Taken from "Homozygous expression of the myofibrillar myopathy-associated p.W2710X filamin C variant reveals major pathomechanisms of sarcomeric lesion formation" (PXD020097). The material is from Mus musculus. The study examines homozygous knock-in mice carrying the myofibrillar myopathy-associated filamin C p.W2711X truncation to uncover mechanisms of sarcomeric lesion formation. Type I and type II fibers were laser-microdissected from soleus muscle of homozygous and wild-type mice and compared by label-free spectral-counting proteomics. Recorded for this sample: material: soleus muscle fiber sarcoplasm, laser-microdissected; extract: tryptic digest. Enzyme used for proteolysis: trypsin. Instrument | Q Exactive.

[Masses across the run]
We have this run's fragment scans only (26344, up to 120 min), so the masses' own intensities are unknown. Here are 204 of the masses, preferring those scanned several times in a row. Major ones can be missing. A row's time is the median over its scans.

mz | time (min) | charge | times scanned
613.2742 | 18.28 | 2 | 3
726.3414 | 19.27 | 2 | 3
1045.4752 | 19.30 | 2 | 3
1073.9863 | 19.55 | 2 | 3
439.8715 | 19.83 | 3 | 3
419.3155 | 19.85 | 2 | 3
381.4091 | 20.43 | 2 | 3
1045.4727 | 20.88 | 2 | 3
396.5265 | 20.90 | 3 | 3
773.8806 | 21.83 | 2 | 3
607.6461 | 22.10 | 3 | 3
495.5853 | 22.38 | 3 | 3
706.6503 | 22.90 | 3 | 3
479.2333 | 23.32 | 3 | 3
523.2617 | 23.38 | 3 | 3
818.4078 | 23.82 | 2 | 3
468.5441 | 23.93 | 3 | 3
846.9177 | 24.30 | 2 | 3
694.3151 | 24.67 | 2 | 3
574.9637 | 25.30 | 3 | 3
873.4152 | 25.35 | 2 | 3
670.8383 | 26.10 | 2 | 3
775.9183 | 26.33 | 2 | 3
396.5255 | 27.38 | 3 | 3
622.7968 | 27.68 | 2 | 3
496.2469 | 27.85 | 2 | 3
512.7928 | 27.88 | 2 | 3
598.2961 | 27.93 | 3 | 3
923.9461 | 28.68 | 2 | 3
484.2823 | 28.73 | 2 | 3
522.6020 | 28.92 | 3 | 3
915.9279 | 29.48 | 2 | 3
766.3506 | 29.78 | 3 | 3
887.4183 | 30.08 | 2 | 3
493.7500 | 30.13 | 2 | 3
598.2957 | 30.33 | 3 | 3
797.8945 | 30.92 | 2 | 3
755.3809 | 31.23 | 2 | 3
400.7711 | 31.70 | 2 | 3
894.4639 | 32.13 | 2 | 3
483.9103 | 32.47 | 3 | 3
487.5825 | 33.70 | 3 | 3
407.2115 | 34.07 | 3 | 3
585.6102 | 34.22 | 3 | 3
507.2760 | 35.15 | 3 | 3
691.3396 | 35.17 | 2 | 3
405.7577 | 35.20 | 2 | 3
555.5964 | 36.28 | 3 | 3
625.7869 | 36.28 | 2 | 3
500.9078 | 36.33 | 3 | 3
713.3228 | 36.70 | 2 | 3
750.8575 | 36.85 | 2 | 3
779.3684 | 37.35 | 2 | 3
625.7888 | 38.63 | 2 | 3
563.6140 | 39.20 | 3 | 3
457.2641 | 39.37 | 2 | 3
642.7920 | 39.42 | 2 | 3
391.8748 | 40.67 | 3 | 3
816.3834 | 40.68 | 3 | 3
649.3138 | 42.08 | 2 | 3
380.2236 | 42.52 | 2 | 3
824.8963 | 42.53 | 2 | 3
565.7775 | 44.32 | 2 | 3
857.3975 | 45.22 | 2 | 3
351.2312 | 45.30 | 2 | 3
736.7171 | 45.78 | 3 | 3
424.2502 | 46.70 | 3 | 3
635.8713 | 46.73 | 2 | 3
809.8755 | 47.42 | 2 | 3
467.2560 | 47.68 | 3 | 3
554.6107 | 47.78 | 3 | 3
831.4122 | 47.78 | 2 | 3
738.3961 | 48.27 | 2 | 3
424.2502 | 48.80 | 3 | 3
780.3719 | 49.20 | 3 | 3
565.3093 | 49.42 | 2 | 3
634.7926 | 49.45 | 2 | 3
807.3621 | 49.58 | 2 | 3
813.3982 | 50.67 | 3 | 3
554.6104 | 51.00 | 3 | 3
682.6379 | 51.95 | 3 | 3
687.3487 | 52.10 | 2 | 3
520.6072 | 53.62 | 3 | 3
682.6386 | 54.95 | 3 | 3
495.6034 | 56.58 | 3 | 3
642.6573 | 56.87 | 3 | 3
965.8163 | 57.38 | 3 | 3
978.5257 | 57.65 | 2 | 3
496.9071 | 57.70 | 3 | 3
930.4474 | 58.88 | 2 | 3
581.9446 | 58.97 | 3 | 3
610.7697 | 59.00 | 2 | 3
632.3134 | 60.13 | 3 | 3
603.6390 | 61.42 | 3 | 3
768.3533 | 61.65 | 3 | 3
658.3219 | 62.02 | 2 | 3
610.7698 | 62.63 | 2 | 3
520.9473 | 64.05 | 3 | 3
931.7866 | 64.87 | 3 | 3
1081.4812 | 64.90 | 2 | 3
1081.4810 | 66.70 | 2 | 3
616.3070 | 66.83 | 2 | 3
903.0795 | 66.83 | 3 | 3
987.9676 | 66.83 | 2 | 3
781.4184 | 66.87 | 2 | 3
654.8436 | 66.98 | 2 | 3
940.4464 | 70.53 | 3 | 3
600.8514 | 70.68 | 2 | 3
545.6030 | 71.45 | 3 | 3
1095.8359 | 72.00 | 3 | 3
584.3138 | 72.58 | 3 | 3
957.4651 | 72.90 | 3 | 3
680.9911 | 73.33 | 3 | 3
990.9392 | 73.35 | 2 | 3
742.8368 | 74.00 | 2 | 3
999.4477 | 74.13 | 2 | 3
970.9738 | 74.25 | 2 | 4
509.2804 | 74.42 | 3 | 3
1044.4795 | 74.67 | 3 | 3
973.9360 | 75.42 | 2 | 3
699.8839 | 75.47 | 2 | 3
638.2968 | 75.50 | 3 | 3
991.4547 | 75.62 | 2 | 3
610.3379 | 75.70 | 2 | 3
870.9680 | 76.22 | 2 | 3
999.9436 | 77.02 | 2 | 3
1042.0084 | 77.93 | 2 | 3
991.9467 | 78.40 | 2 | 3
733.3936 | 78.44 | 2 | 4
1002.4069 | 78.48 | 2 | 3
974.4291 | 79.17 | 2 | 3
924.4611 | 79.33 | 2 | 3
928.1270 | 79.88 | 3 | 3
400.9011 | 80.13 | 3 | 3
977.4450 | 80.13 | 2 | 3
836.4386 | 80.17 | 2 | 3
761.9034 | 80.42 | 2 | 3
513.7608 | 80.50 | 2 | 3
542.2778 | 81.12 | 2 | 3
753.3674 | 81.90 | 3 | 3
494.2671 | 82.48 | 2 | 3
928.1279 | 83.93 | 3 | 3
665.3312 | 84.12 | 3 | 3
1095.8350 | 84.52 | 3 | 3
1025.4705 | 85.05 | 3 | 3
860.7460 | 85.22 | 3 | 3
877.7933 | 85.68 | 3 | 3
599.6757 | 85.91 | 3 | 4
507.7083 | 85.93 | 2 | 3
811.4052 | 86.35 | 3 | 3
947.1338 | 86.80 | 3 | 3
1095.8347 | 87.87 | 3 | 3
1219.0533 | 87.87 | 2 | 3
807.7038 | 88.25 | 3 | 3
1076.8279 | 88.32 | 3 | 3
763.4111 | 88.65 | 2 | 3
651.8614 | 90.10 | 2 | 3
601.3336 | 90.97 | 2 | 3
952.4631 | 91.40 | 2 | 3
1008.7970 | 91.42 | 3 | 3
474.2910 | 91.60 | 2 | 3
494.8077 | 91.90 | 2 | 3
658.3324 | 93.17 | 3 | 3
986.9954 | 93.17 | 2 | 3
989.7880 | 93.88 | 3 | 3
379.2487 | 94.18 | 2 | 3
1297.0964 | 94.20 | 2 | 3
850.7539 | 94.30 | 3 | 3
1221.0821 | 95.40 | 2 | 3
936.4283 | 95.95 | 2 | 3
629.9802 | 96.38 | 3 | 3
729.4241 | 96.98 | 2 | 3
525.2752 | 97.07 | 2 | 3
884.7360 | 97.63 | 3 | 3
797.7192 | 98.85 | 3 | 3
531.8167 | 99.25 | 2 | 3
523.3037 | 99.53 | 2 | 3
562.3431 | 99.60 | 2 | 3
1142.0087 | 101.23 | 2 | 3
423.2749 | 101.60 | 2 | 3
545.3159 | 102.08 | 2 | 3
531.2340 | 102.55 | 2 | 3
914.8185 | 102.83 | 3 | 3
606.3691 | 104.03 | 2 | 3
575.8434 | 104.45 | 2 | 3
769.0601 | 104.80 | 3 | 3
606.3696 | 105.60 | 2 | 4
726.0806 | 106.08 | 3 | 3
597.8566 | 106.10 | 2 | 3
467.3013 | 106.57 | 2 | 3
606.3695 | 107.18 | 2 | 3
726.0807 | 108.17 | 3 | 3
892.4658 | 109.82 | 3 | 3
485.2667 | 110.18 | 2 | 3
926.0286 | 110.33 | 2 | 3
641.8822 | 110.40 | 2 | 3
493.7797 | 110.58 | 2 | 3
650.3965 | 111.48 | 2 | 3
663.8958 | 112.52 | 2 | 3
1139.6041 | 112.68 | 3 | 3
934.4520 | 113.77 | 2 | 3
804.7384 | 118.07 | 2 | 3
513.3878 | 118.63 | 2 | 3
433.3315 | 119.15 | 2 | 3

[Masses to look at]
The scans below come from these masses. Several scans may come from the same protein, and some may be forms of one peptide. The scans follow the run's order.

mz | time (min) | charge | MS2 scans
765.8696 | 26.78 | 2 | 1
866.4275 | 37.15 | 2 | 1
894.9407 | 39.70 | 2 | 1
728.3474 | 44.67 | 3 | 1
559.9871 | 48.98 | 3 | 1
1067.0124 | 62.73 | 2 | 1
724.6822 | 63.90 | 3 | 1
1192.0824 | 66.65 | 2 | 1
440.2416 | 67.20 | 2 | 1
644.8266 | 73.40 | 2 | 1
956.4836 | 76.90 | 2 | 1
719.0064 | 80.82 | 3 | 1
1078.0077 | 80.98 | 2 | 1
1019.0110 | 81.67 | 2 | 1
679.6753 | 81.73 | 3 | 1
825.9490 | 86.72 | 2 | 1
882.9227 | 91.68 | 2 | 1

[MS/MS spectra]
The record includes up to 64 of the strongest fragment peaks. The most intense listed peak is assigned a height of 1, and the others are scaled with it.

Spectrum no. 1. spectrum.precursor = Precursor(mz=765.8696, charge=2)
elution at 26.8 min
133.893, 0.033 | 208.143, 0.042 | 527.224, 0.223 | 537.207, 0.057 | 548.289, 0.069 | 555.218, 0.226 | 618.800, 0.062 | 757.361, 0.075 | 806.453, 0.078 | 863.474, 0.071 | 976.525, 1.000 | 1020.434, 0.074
Annotation: 806.453 is y_8, 863.474 is y_9, 976.525 is y_10, 555.218 is b_6, 537.207 is b_6-H2O, 527.224 is a_6, 757.361 is parent-NH3++
Likeliest peptide: DGTSGHP(+15.99)GPIGPP(+15.99)GPR
Posterior probability: 0.35

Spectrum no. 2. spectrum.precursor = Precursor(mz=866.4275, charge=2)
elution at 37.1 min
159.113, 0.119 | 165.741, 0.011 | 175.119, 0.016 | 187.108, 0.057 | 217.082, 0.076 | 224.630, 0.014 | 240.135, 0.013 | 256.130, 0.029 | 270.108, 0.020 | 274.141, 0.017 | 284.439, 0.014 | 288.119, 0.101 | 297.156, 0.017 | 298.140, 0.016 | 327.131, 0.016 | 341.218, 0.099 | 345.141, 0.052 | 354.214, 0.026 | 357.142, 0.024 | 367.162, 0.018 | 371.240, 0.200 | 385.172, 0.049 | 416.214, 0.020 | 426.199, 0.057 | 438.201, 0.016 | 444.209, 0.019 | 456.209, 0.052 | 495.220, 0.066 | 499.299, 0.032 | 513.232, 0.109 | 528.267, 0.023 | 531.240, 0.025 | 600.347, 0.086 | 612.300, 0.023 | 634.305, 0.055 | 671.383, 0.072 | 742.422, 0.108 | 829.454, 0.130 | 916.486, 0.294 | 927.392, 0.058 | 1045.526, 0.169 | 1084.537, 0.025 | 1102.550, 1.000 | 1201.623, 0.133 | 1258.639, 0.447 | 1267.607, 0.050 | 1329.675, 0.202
Annotation: 175.119 is y_1, 371.240 is y_3, 499.299 is y_4, 600.347 is y_5, 671.383 is y_6, 742.422 is y_7, 829.454 is y_8, 916.486 is y_9, 1045.526 is y_10, 1102.550 is y_11, 1201.623 is y_12, 1258.639 is y_13, 1329.675 is y_14, 187.108 is b_2, 274.141 is b_3, 531.240 is b_6, 354.214 is y_3-NH3, 1084.537 is y_11-H2O, 256.130 is b_3-H2O, 385.172 is b_4-H2O, 456.209 is b_5-H2O, 513.232 is b_6-H2O, 612.300 is b_7-H2O, 159.113 is a_2, 217.082 is int. SE, 270.108 is int. SEA-H2O, 288.119 is int. SEA, 345.141 is int. SEAG
Likeliest peptide: SVSEAGVGESSAATQPVR
Posterior probability: 0.99

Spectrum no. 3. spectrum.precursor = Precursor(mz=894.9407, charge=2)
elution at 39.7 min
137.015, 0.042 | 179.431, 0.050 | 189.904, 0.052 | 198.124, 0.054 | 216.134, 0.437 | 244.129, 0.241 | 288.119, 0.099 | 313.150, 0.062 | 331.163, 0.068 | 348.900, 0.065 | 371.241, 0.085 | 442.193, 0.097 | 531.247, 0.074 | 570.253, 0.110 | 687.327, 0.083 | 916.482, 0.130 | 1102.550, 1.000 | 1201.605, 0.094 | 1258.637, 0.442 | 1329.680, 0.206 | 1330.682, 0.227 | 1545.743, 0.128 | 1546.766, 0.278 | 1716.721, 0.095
Annotation: 371.241 is y_3, 916.482 is y_9, 1102.550 is y_11, 1201.605 is y_12, 1258.637 is y_13, 1329.680 is y_14, 1545.743 is y_16, 244.129 is b_2, 331.163 is b_3, 531.247 is b_5, 687.327 is b_7, 313.150 is b_3-H2O, 442.193 is b_4-H2O, 570.253 is b_6-H2O, 216.134 is a_2, 288.119 is int. SEA, 1330.682 is y_14 M+1
Likeliest peptide: (+57.02)-SVSEAGVGESSAATQPVR
Posterior probability: 0.30

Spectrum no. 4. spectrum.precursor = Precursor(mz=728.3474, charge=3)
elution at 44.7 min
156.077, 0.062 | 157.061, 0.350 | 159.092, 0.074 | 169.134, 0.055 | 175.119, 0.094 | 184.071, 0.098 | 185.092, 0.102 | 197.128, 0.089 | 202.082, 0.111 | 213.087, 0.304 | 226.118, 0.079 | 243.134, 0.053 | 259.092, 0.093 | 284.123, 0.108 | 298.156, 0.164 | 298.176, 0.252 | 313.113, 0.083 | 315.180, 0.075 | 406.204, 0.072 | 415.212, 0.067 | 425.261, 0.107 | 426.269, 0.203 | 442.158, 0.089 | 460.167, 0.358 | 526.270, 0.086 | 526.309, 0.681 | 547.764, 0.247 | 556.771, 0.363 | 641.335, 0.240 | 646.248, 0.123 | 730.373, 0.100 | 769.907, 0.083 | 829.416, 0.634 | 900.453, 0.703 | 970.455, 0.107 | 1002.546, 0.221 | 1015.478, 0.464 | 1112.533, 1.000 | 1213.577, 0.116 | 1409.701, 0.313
Annotation: 175.119 is y_1, 425.261 is y_3, 526.309 is y_4, 641.335 is y_5, 829.416 is y_7, 415.212 is y_7++, 900.453 is y_8, 1015.478 is y_9, 1112.533 is y_10, 556.771 is y_10++, 1213.577 is y_11, 1409.701 is y_13, 202.082 is b_2, 460.167 is b_4, 646.248 is b_5, 970.455 is b_8, 406.204 is y_7-H2O++, 547.764 is y_10-H2O++, 184.071 is b_2-H2O, 313.113 is b_3-H2O, 442.158 is b_4-H2O, 169.134 is int. PV-CO, 185.092 is int. PD-CO, 197.128 is int. PV, 213.087 is int. PD, 259.092 is int. EE, 284.123 is int. PDA, 298.176 is int. PVT, 315.180 is int. WK, 426.269 is int. KPVT, 159.092 is imm W
Likeliest peptide: (+57.02)-GSEEWKPVTPDATSDTHLR
Posterior probability: 0.75

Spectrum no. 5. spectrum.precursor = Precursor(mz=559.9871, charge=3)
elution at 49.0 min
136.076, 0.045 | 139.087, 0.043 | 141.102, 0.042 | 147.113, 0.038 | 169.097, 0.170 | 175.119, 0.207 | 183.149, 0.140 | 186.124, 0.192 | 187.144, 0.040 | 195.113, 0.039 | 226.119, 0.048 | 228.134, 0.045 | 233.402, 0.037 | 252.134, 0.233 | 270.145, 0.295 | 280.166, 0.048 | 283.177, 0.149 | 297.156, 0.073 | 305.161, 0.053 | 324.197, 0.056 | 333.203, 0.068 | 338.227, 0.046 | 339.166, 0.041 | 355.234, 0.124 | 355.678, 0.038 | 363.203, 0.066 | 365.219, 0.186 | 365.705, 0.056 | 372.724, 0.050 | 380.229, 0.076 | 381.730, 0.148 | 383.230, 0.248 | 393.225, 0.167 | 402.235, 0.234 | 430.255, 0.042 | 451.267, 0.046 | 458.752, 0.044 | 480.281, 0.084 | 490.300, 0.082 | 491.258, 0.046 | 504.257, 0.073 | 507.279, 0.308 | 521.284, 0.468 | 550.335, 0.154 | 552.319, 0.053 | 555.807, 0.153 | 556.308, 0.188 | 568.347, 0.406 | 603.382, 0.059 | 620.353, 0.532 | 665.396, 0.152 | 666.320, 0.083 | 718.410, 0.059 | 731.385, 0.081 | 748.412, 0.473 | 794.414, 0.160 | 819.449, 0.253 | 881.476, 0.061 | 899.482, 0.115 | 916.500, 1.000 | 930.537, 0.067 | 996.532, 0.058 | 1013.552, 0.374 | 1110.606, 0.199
Annotation: 175.119 is y_1, 393.225 is y_3, 521.284 is y_4, 620.353 is y_5, 748.412 is y_6, 819.449 is y_7, 916.500 is y_8, 458.752 is y_8++, 1013.552 is y_9, 507.279 is y_9++, 1110.606 is y_10, 555.807 is y_10++, 186.124 is b_2, 283.177 is b_3, 228.134 is b_5++, 568.347 is b_6, 665.396 is b_7, 333.203 is b_7++, 381.730 is b_8++, 430.255 is b_9++, 930.537 is b_10, 305.161 is y_2-NH3, 504.257 is y_4-NH3, 731.385 is y_6-NH3, 899.482 is y_8-NH3, 996.532 is y_9-NH3, 169.097 is b_2-NH3, 550.335 is b_6-H2O, 324.197 is b_7-H2O++, 372.724 is b_8-H2O++, 195.113 is int. PP, 252.134 is int. PAT-H2O, 270.145 is int. PAT, 297.156 is int. PAQ, 363.203 is int. PPPA, 383.230 is int. PATL, 480.281 is int. PATLP, 491.258 is int. PPPAQ, 556.308 is y_10++ M+1
Likeliest peptide: GKPATLPPPAQVQAFR
Posterior probability: 0.99

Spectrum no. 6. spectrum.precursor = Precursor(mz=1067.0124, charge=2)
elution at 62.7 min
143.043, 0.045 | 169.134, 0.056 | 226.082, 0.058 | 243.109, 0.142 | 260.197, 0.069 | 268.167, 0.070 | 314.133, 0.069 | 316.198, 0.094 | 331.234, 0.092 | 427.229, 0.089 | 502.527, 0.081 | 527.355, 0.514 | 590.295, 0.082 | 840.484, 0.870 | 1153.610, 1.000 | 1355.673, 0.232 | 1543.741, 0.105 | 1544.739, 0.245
Annotation: 260.197 is y_2, 331.234 is y_3, 527.355 is y_5, 840.484 is y_8, 1153.610 is y_11, 1355.673 is y_13, 1543.741 is y_15, 427.229 is b_4, 590.295 is b_5, 243.109 is int. NQ, 268.167 is int. PVA, 314.133 is int. PSE
Likeliest peptide: ALNQYGMSDPSEPSEPVALK
Posterior probability: 0.90

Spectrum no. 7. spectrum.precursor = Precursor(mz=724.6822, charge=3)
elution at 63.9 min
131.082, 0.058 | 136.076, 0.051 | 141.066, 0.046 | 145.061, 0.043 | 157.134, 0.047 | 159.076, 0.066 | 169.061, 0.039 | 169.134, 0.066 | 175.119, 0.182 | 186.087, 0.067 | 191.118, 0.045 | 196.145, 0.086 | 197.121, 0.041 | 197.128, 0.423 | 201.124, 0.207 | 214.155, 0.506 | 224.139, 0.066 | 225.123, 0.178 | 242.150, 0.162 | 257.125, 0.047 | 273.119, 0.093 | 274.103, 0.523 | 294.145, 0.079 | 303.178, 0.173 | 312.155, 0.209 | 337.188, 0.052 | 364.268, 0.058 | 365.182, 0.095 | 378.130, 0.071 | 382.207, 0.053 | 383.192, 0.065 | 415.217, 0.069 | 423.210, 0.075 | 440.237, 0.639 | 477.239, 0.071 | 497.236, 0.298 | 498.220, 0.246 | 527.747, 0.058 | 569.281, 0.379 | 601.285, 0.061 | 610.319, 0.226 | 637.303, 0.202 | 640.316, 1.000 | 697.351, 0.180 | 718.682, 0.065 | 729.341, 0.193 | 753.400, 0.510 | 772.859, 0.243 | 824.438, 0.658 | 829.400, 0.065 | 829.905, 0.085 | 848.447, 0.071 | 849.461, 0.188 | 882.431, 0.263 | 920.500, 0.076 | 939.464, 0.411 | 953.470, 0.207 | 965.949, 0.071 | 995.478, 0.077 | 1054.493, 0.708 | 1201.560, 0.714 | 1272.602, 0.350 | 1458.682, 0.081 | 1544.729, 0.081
Annotation: 175.119 is y_1, 303.178 is y_2, 440.237 is y_3, 569.281 is y_4, 640.316 is y_5, 753.400 is y_6, 824.438 is y_7, 939.464 is y_8, 1054.493 is y_9, 527.747 is y_9++, 1201.560 is y_10, 601.285 is y_10++, 1272.602 is y_11, 729.341 is y_13++, 772.859 is y_14++, 829.400 is y_15++, 965.949 is y_18++, 242.150 is b_2, 423.210 is y_3-NH3, 224.139 is b_2-H2O, 225.123 is b_2-NH3, 312.155 is b_3-NH3, 382.207 is b_4-H2O, 383.192 is b_4-NH3, 497.236 is b_5-H2O, 498.220 is b_5-NH3, 610.319 is b_6-H2O, 697.351 is b_7-H2O, 882.431 is b_9-H2O, 953.470 is b_10-H2O, 214.155 is a_2, 718.682 is parent-H2O+++, 131.082 is int. SA-CO, 141.066 is int. SA-H2O, 145.061 is int. SG, 159.076 is int. SA, 186.087 is int. GQ, 201.124 is int. LS, 257.125 is int. GQA, 273.119 is int. SGQ, 274.103 is int. SAD, 378.130 is int. FDD, 829.905 is y_15++ M+1
Likeliest peptide: QLSADLSGQAFDDALAEHQR
Posterior probability: 0.99

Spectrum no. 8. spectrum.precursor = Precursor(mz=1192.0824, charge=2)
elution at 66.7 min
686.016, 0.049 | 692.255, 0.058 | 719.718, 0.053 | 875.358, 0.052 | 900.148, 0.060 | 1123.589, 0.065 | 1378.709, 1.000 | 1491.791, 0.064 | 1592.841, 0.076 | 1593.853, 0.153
Annotation: 1123.589 is y_10, 1378.709 is y_13, 1491.791 is y_14, 1592.841 is y_15, 692.255 is b_6
Likeliest peptide: NDFEDAVTIPSAPTNVHASEIR
Posterior probability: 0.60

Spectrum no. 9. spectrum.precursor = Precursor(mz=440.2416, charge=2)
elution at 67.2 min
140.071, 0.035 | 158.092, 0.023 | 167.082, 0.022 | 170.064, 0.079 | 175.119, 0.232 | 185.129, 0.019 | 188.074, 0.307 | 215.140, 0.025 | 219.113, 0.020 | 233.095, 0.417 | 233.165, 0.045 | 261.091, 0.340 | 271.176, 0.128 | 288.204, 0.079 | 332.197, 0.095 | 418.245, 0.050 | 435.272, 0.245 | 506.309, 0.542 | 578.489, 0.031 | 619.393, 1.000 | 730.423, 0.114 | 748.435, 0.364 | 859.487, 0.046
Annotation: 175.119 is y_1, 288.204 is y_2, 435.272 is y_3, 506.309 is y_4, 619.393 is y_5, 748.435 is y_6, 261.091 is b_2, 158.092 is y_1-NH3, 271.176 is y_2-NH3, 418.245 is y_3-NH3, 730.423 is y_6-H2O, 233.095 is a_2, 185.129 is int. LA, 219.113 is int. AF, 332.197 is int. LAF
Likeliest peptide: MELAFLR
Posterior probability: 0.99

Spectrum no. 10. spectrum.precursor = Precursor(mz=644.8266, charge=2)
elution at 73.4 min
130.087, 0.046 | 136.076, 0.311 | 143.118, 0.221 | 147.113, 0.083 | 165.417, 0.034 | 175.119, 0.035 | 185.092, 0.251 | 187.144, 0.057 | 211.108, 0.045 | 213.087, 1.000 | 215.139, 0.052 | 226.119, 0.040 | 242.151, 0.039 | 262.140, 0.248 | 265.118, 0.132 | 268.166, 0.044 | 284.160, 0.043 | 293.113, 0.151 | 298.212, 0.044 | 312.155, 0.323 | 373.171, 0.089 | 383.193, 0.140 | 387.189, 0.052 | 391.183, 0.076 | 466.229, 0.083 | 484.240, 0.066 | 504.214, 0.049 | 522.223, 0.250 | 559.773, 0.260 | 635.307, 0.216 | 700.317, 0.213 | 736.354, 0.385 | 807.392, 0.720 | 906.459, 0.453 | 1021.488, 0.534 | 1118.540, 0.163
Annotation: 147.113 is y_1, 262.140 is y_2, 391.183 is y_3, 522.223 is y_4, 635.307 is y_5, 736.354 is y_6, 807.392 is y_7, 906.459 is y_8, 1021.488 is y_9, 1118.540 is y_10, 559.773 is y_10++, 268.166 is b_3, 383.193 is b_4, 130.087 is y_1-NH3, 373.171 is y_3-H2O, 504.214 is y_4-H2O, 143.118 is a_2, 185.092 is int. PD-CO, 187.144 is int. TI-CO, 213.087 is int. PD, 215.139 is int. TI, 312.155 is int. PDV, 387.189 is int. DVAT, 484.240 is int. PDVAT
Likeliest peptide: GLPDVATIMEDK
Posterior probability: 0.99

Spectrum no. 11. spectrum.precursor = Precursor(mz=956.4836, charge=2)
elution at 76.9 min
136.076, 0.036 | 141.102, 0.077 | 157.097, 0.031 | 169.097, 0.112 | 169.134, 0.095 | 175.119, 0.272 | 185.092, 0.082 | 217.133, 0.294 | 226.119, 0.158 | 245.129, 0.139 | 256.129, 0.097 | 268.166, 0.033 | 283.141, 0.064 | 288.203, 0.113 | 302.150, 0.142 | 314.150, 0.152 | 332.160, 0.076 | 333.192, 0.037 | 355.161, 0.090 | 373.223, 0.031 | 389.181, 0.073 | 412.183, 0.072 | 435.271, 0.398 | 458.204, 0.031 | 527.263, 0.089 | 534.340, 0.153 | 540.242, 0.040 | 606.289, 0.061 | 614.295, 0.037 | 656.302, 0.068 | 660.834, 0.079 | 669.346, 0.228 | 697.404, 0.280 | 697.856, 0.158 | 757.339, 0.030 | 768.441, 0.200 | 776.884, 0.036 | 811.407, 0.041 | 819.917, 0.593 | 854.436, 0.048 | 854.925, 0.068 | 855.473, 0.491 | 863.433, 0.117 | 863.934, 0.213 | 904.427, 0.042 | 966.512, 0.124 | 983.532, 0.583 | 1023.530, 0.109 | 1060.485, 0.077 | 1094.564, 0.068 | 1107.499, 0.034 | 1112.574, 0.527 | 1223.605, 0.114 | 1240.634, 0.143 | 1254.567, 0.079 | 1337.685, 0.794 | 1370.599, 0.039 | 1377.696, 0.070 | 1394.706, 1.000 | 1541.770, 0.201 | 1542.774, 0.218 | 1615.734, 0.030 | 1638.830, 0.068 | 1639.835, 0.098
Annotation: 175.119 is y_1, 288.203 is y_2, 435.271 is y_3, 534.340 is y_4, 697.404 is y_5, 768.441 is y_6, 855.473 is y_7, 983.532 is y_8, 1112.574 is y_9, 1240.634 is y_10, 1337.685 is y_11, 669.346 is y_11++, 1394.706 is y_12, 697.856 is y_12++, 1541.770 is y_13, 1638.830 is y_14, 819.917 is y_14++, 863.433 is y_15++, 966.512 is y_8-NH3, 1094.564 is y_9-H2O, 1223.605 is y_10-NH3, 660.834 is y_11-NH3++, 811.407 is y_14-NH3++, 854.436 is y_15-H2O++, 854.925 is y_15-NH3++, 169.097 is b_2-H2O, 256.129 is b_3-H2O, 157.097 is int. SP-CO, 185.092 is int. SP, 217.133 is int. PF-CO, 226.119 is int. PQ, 245.129 is int. PF, 283.141 is int. GPQ, 302.150 is int. PFG, 314.150 is int. SPF-H2O, 332.160 is int. SPF, 355.161 is int. PQE, 389.181 is int. SPFG, 412.183 is int. GPQE, 527.263 is int. PFGPQ, 656.302 is int. PFGPQE, 136.076 is imm Y, 863.934 is y_15++ M+1, 1542.774 is y_13 M+1, 1639.835 is y_14 M+1
Likeliest peptide: VSSPFGPQEQSAYVFIR
Posterior probability: 0.99
Probably mixed in: APVYSGSSPVSGYFVDFKEEDSGEWK, charge 3, m/z 956.44; its peaks: 268.166 is b_3, 333.192 is y_2, 606.289 is y_5, 1107.499 is y_9, 1254.567 is y_10, 1615.734 is y_13

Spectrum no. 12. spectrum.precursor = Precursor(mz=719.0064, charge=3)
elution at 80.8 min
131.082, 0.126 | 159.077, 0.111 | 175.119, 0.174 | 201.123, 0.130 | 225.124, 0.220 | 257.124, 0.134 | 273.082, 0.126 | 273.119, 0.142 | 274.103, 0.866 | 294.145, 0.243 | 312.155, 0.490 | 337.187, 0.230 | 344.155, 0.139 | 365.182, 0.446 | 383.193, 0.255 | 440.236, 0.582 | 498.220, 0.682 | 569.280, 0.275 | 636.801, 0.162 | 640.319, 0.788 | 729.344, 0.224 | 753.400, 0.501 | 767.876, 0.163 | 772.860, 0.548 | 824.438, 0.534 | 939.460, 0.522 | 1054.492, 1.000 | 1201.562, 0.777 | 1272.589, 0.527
Relative to scan 7, the neutral mass is about 17.03 Da lighter. Shared peaks include scan 7's y_6, y_7, y_8, y_9, y_10, y_11, y_13++ and y_14++. Moved by the same mass: scan 7's b_2 to 225.124.
Annotation: 175.119 is y_1, 440.236 is y_3, 569.280 is y_4, 640.319 is y_5, 753.400 is y_6, 824.438 is y_7, 939.460 is y_8, 1054.492 is y_9, 1201.562 is y_10, 1272.589 is y_11, 636.801 is y_11++, 729.344 is y_13++, 772.860 is y_14++, 225.124 is b_2, 312.155 is b_3, 383.193 is b_4, 498.220 is b_5, 294.145 is b_3-H2O, 365.182 is b_4-H2O, 131.082 is int. SA-CO, 159.077 is int. SA, 201.123 is int. LS, 257.124 is int. GQA, 273.119 is int. SGQ, 274.103 is int. SAD, 344.155 is int. SGQA
Likeliest peptide: (-17.03)-QLSADLSGQAFDDALAEHQR
Posterior probability: 0.99

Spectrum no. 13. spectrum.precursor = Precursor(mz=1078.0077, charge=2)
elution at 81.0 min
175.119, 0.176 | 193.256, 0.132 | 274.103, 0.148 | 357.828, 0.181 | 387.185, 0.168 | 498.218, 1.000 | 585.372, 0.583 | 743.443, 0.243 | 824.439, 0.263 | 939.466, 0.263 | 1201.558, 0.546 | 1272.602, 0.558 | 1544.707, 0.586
Same neutral mass as scan 12, at another charge and at about the same time. The peaks in common include scan 12's b_5, y_1, y_7, y_8, y_10 and y_11.
Annotation: 175.119 is y_1, 824.439 is y_7, 939.466 is y_8, 1201.558 is y_10, 1272.602 is y_11, 1544.707 is y_14, 498.218 is b_5, 274.103 is int. SAD, 387.185 is int. LSAD
Likeliest peptide: (-17.03)-QLSADLSGQAFDDALAEHQR
Posterior probability: 0.90

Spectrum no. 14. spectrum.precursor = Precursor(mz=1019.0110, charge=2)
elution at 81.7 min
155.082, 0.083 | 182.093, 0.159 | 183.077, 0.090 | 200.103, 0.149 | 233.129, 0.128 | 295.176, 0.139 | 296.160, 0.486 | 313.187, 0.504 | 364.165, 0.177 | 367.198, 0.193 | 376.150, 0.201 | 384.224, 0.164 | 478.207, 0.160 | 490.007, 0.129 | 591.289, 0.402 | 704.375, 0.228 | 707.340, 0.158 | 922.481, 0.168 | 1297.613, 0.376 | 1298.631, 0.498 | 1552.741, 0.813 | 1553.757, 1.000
Annotation: 364.165 is y_3, 478.207 is y_4, 591.289 is y_5, 704.375 is y_6, 922.481 is y_8, 1297.613 is y_11, 1552.741 is y_14, 200.103 is b_2, 313.187 is b_3, 384.224 is b_4, 182.093 is b_2-H2O, 183.077 is b_2-NH3, 295.176 is b_3-H2O, 296.160 is b_3-NH3, 367.198 is b_4-NH3, 376.150 is int. PYD, 707.340 is int. PYDFAL, 1553.757 is y_14 M+1
Likeliest peptide: QALATPSAPYDFALLNC(+57.02)GK
Posterior probability: 0.99

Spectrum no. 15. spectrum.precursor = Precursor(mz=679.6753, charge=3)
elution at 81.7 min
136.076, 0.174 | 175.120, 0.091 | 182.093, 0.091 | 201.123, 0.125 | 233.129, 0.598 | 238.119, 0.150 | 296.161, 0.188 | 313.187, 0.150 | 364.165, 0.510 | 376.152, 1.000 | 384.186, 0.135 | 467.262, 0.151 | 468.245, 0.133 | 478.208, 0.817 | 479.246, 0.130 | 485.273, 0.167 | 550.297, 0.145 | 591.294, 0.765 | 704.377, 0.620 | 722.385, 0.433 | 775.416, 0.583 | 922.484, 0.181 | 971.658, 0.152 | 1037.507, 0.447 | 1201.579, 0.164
The same neutral mass as scan 14, in a different charge state and at about the same time. The peaks in common include scan 14's b_3, y_3, y_4, y_5, y_6 and y_8.
Annotation: 364.165 is y_3, 478.208 is y_4, 591.294 is y_5, 704.377 is y_6, 775.416 is y_7, 922.484 is y_8, 1037.507 is y_9, 313.187 is b_3, 485.273 is b_5, 182.093 is b_2-H2O, 296.161 is b_3-NH3, 467.262 is b_5-H2O, 468.245 is b_5-NH3, 722.385 is b_8-H2O, 376.152 is int. PYD, 136.076 is imm Y
Likeliest peptide: QALATPSAPYDFALLNC(+57.02)GK
Posterior probability: 0.99

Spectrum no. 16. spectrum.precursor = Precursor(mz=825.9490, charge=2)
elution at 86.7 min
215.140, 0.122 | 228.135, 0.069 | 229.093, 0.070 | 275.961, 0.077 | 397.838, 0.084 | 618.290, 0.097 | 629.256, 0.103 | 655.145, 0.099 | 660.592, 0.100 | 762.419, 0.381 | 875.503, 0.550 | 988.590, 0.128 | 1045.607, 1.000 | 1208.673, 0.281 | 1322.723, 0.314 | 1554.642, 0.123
Annotation: 762.419 is y_6, 875.503 is y_7, 988.590 is y_8, 1045.607 is y_9, 1208.673 is y_10, 1322.723 is y_11, 215.140 is b_2, 229.093 is int. NN
Likeliest peptide: ITNNYGLLTLEIMR
Posterior probability: 0.99

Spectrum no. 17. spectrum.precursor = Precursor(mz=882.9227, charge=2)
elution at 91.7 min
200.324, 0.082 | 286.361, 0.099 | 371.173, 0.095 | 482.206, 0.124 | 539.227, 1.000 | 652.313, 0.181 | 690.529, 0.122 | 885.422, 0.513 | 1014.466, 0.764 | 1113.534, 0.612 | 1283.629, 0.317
Annotation: 885.422 is y_7, 1014.466 is y_8, 1113.534 is y_9, 1283.629 is y_11, 371.173 is b_3, 482.206 is b_4, 539.227 is b_5, 652.313 is b_6
Likeliest peptide: C(+57.02)PIQ(-17.03)GLVEGQSYQFR
Posterior probability: 0.40

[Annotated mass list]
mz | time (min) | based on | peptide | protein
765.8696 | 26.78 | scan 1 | DGTSGHP(+15.99)GPIGPP(+15.99)GPR (only a guess) | Col3a1, if the peptide is right
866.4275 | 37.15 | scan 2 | SVSEAGVGESSAATQPVR | Myom3
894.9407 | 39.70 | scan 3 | (+57.02)-SVSEAGVGESSAATQPVR (only a guess) | Myom3, if the peptide is right
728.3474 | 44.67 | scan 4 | (+57.02)-GSEEWKPVTPDATSDTHLR (uncertain) | Myom3, if the peptide is right
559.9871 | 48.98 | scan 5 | GKPATLPPPAQVQAFR | Myom3
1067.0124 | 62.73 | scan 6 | ALNQYGMSDPSEPSEPVALK | Myom3
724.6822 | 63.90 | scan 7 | QLSADLSGQAFDDALAEHQR | Myom3
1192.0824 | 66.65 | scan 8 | NDFEDAVTIPSAPTNVHASEIR (uncertain) | Myom3, if the peptide is right
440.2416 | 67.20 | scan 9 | MELAFLR | Myom3
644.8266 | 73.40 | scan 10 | GLPDVATIMEDK | Myom3
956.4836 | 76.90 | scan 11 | VSSPFGPQEQSAYVFIR | Myom3
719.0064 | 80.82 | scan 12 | (-17.03)-QLSADLSGQAFDDALAEHQR | Myom3
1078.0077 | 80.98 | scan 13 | (-17.03)-QLSADLSGQAFDDALAEHQR | Myom3
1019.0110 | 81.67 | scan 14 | QALATPSAPYDFALLNC(+57.02)GK | Myom3
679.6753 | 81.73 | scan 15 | QALATPSAPYDFALLNC(+57.02)GK | Myom3
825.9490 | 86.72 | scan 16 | ITNNYGLLTLEIMR | Myom3
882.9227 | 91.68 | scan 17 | C(+57.02)PIQ(-17.03)GLVEGQSYQFR (only a guess) | Myom3, if the peptide is right

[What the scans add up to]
- Scans 2, 5, 6, 7, 9, 10, 11, 12, 13, 14, 15 and 16: 9 peptides of Myomesin-3 (Myom3, A2ABU4). These scans cover residues 111-117, 206-219, 348-364, 578-613, 677-694, 697-715, 1305-1324 and 1341-1352 of its 1439 residues. Scans 3, 4, 8 and 17 may belong here too.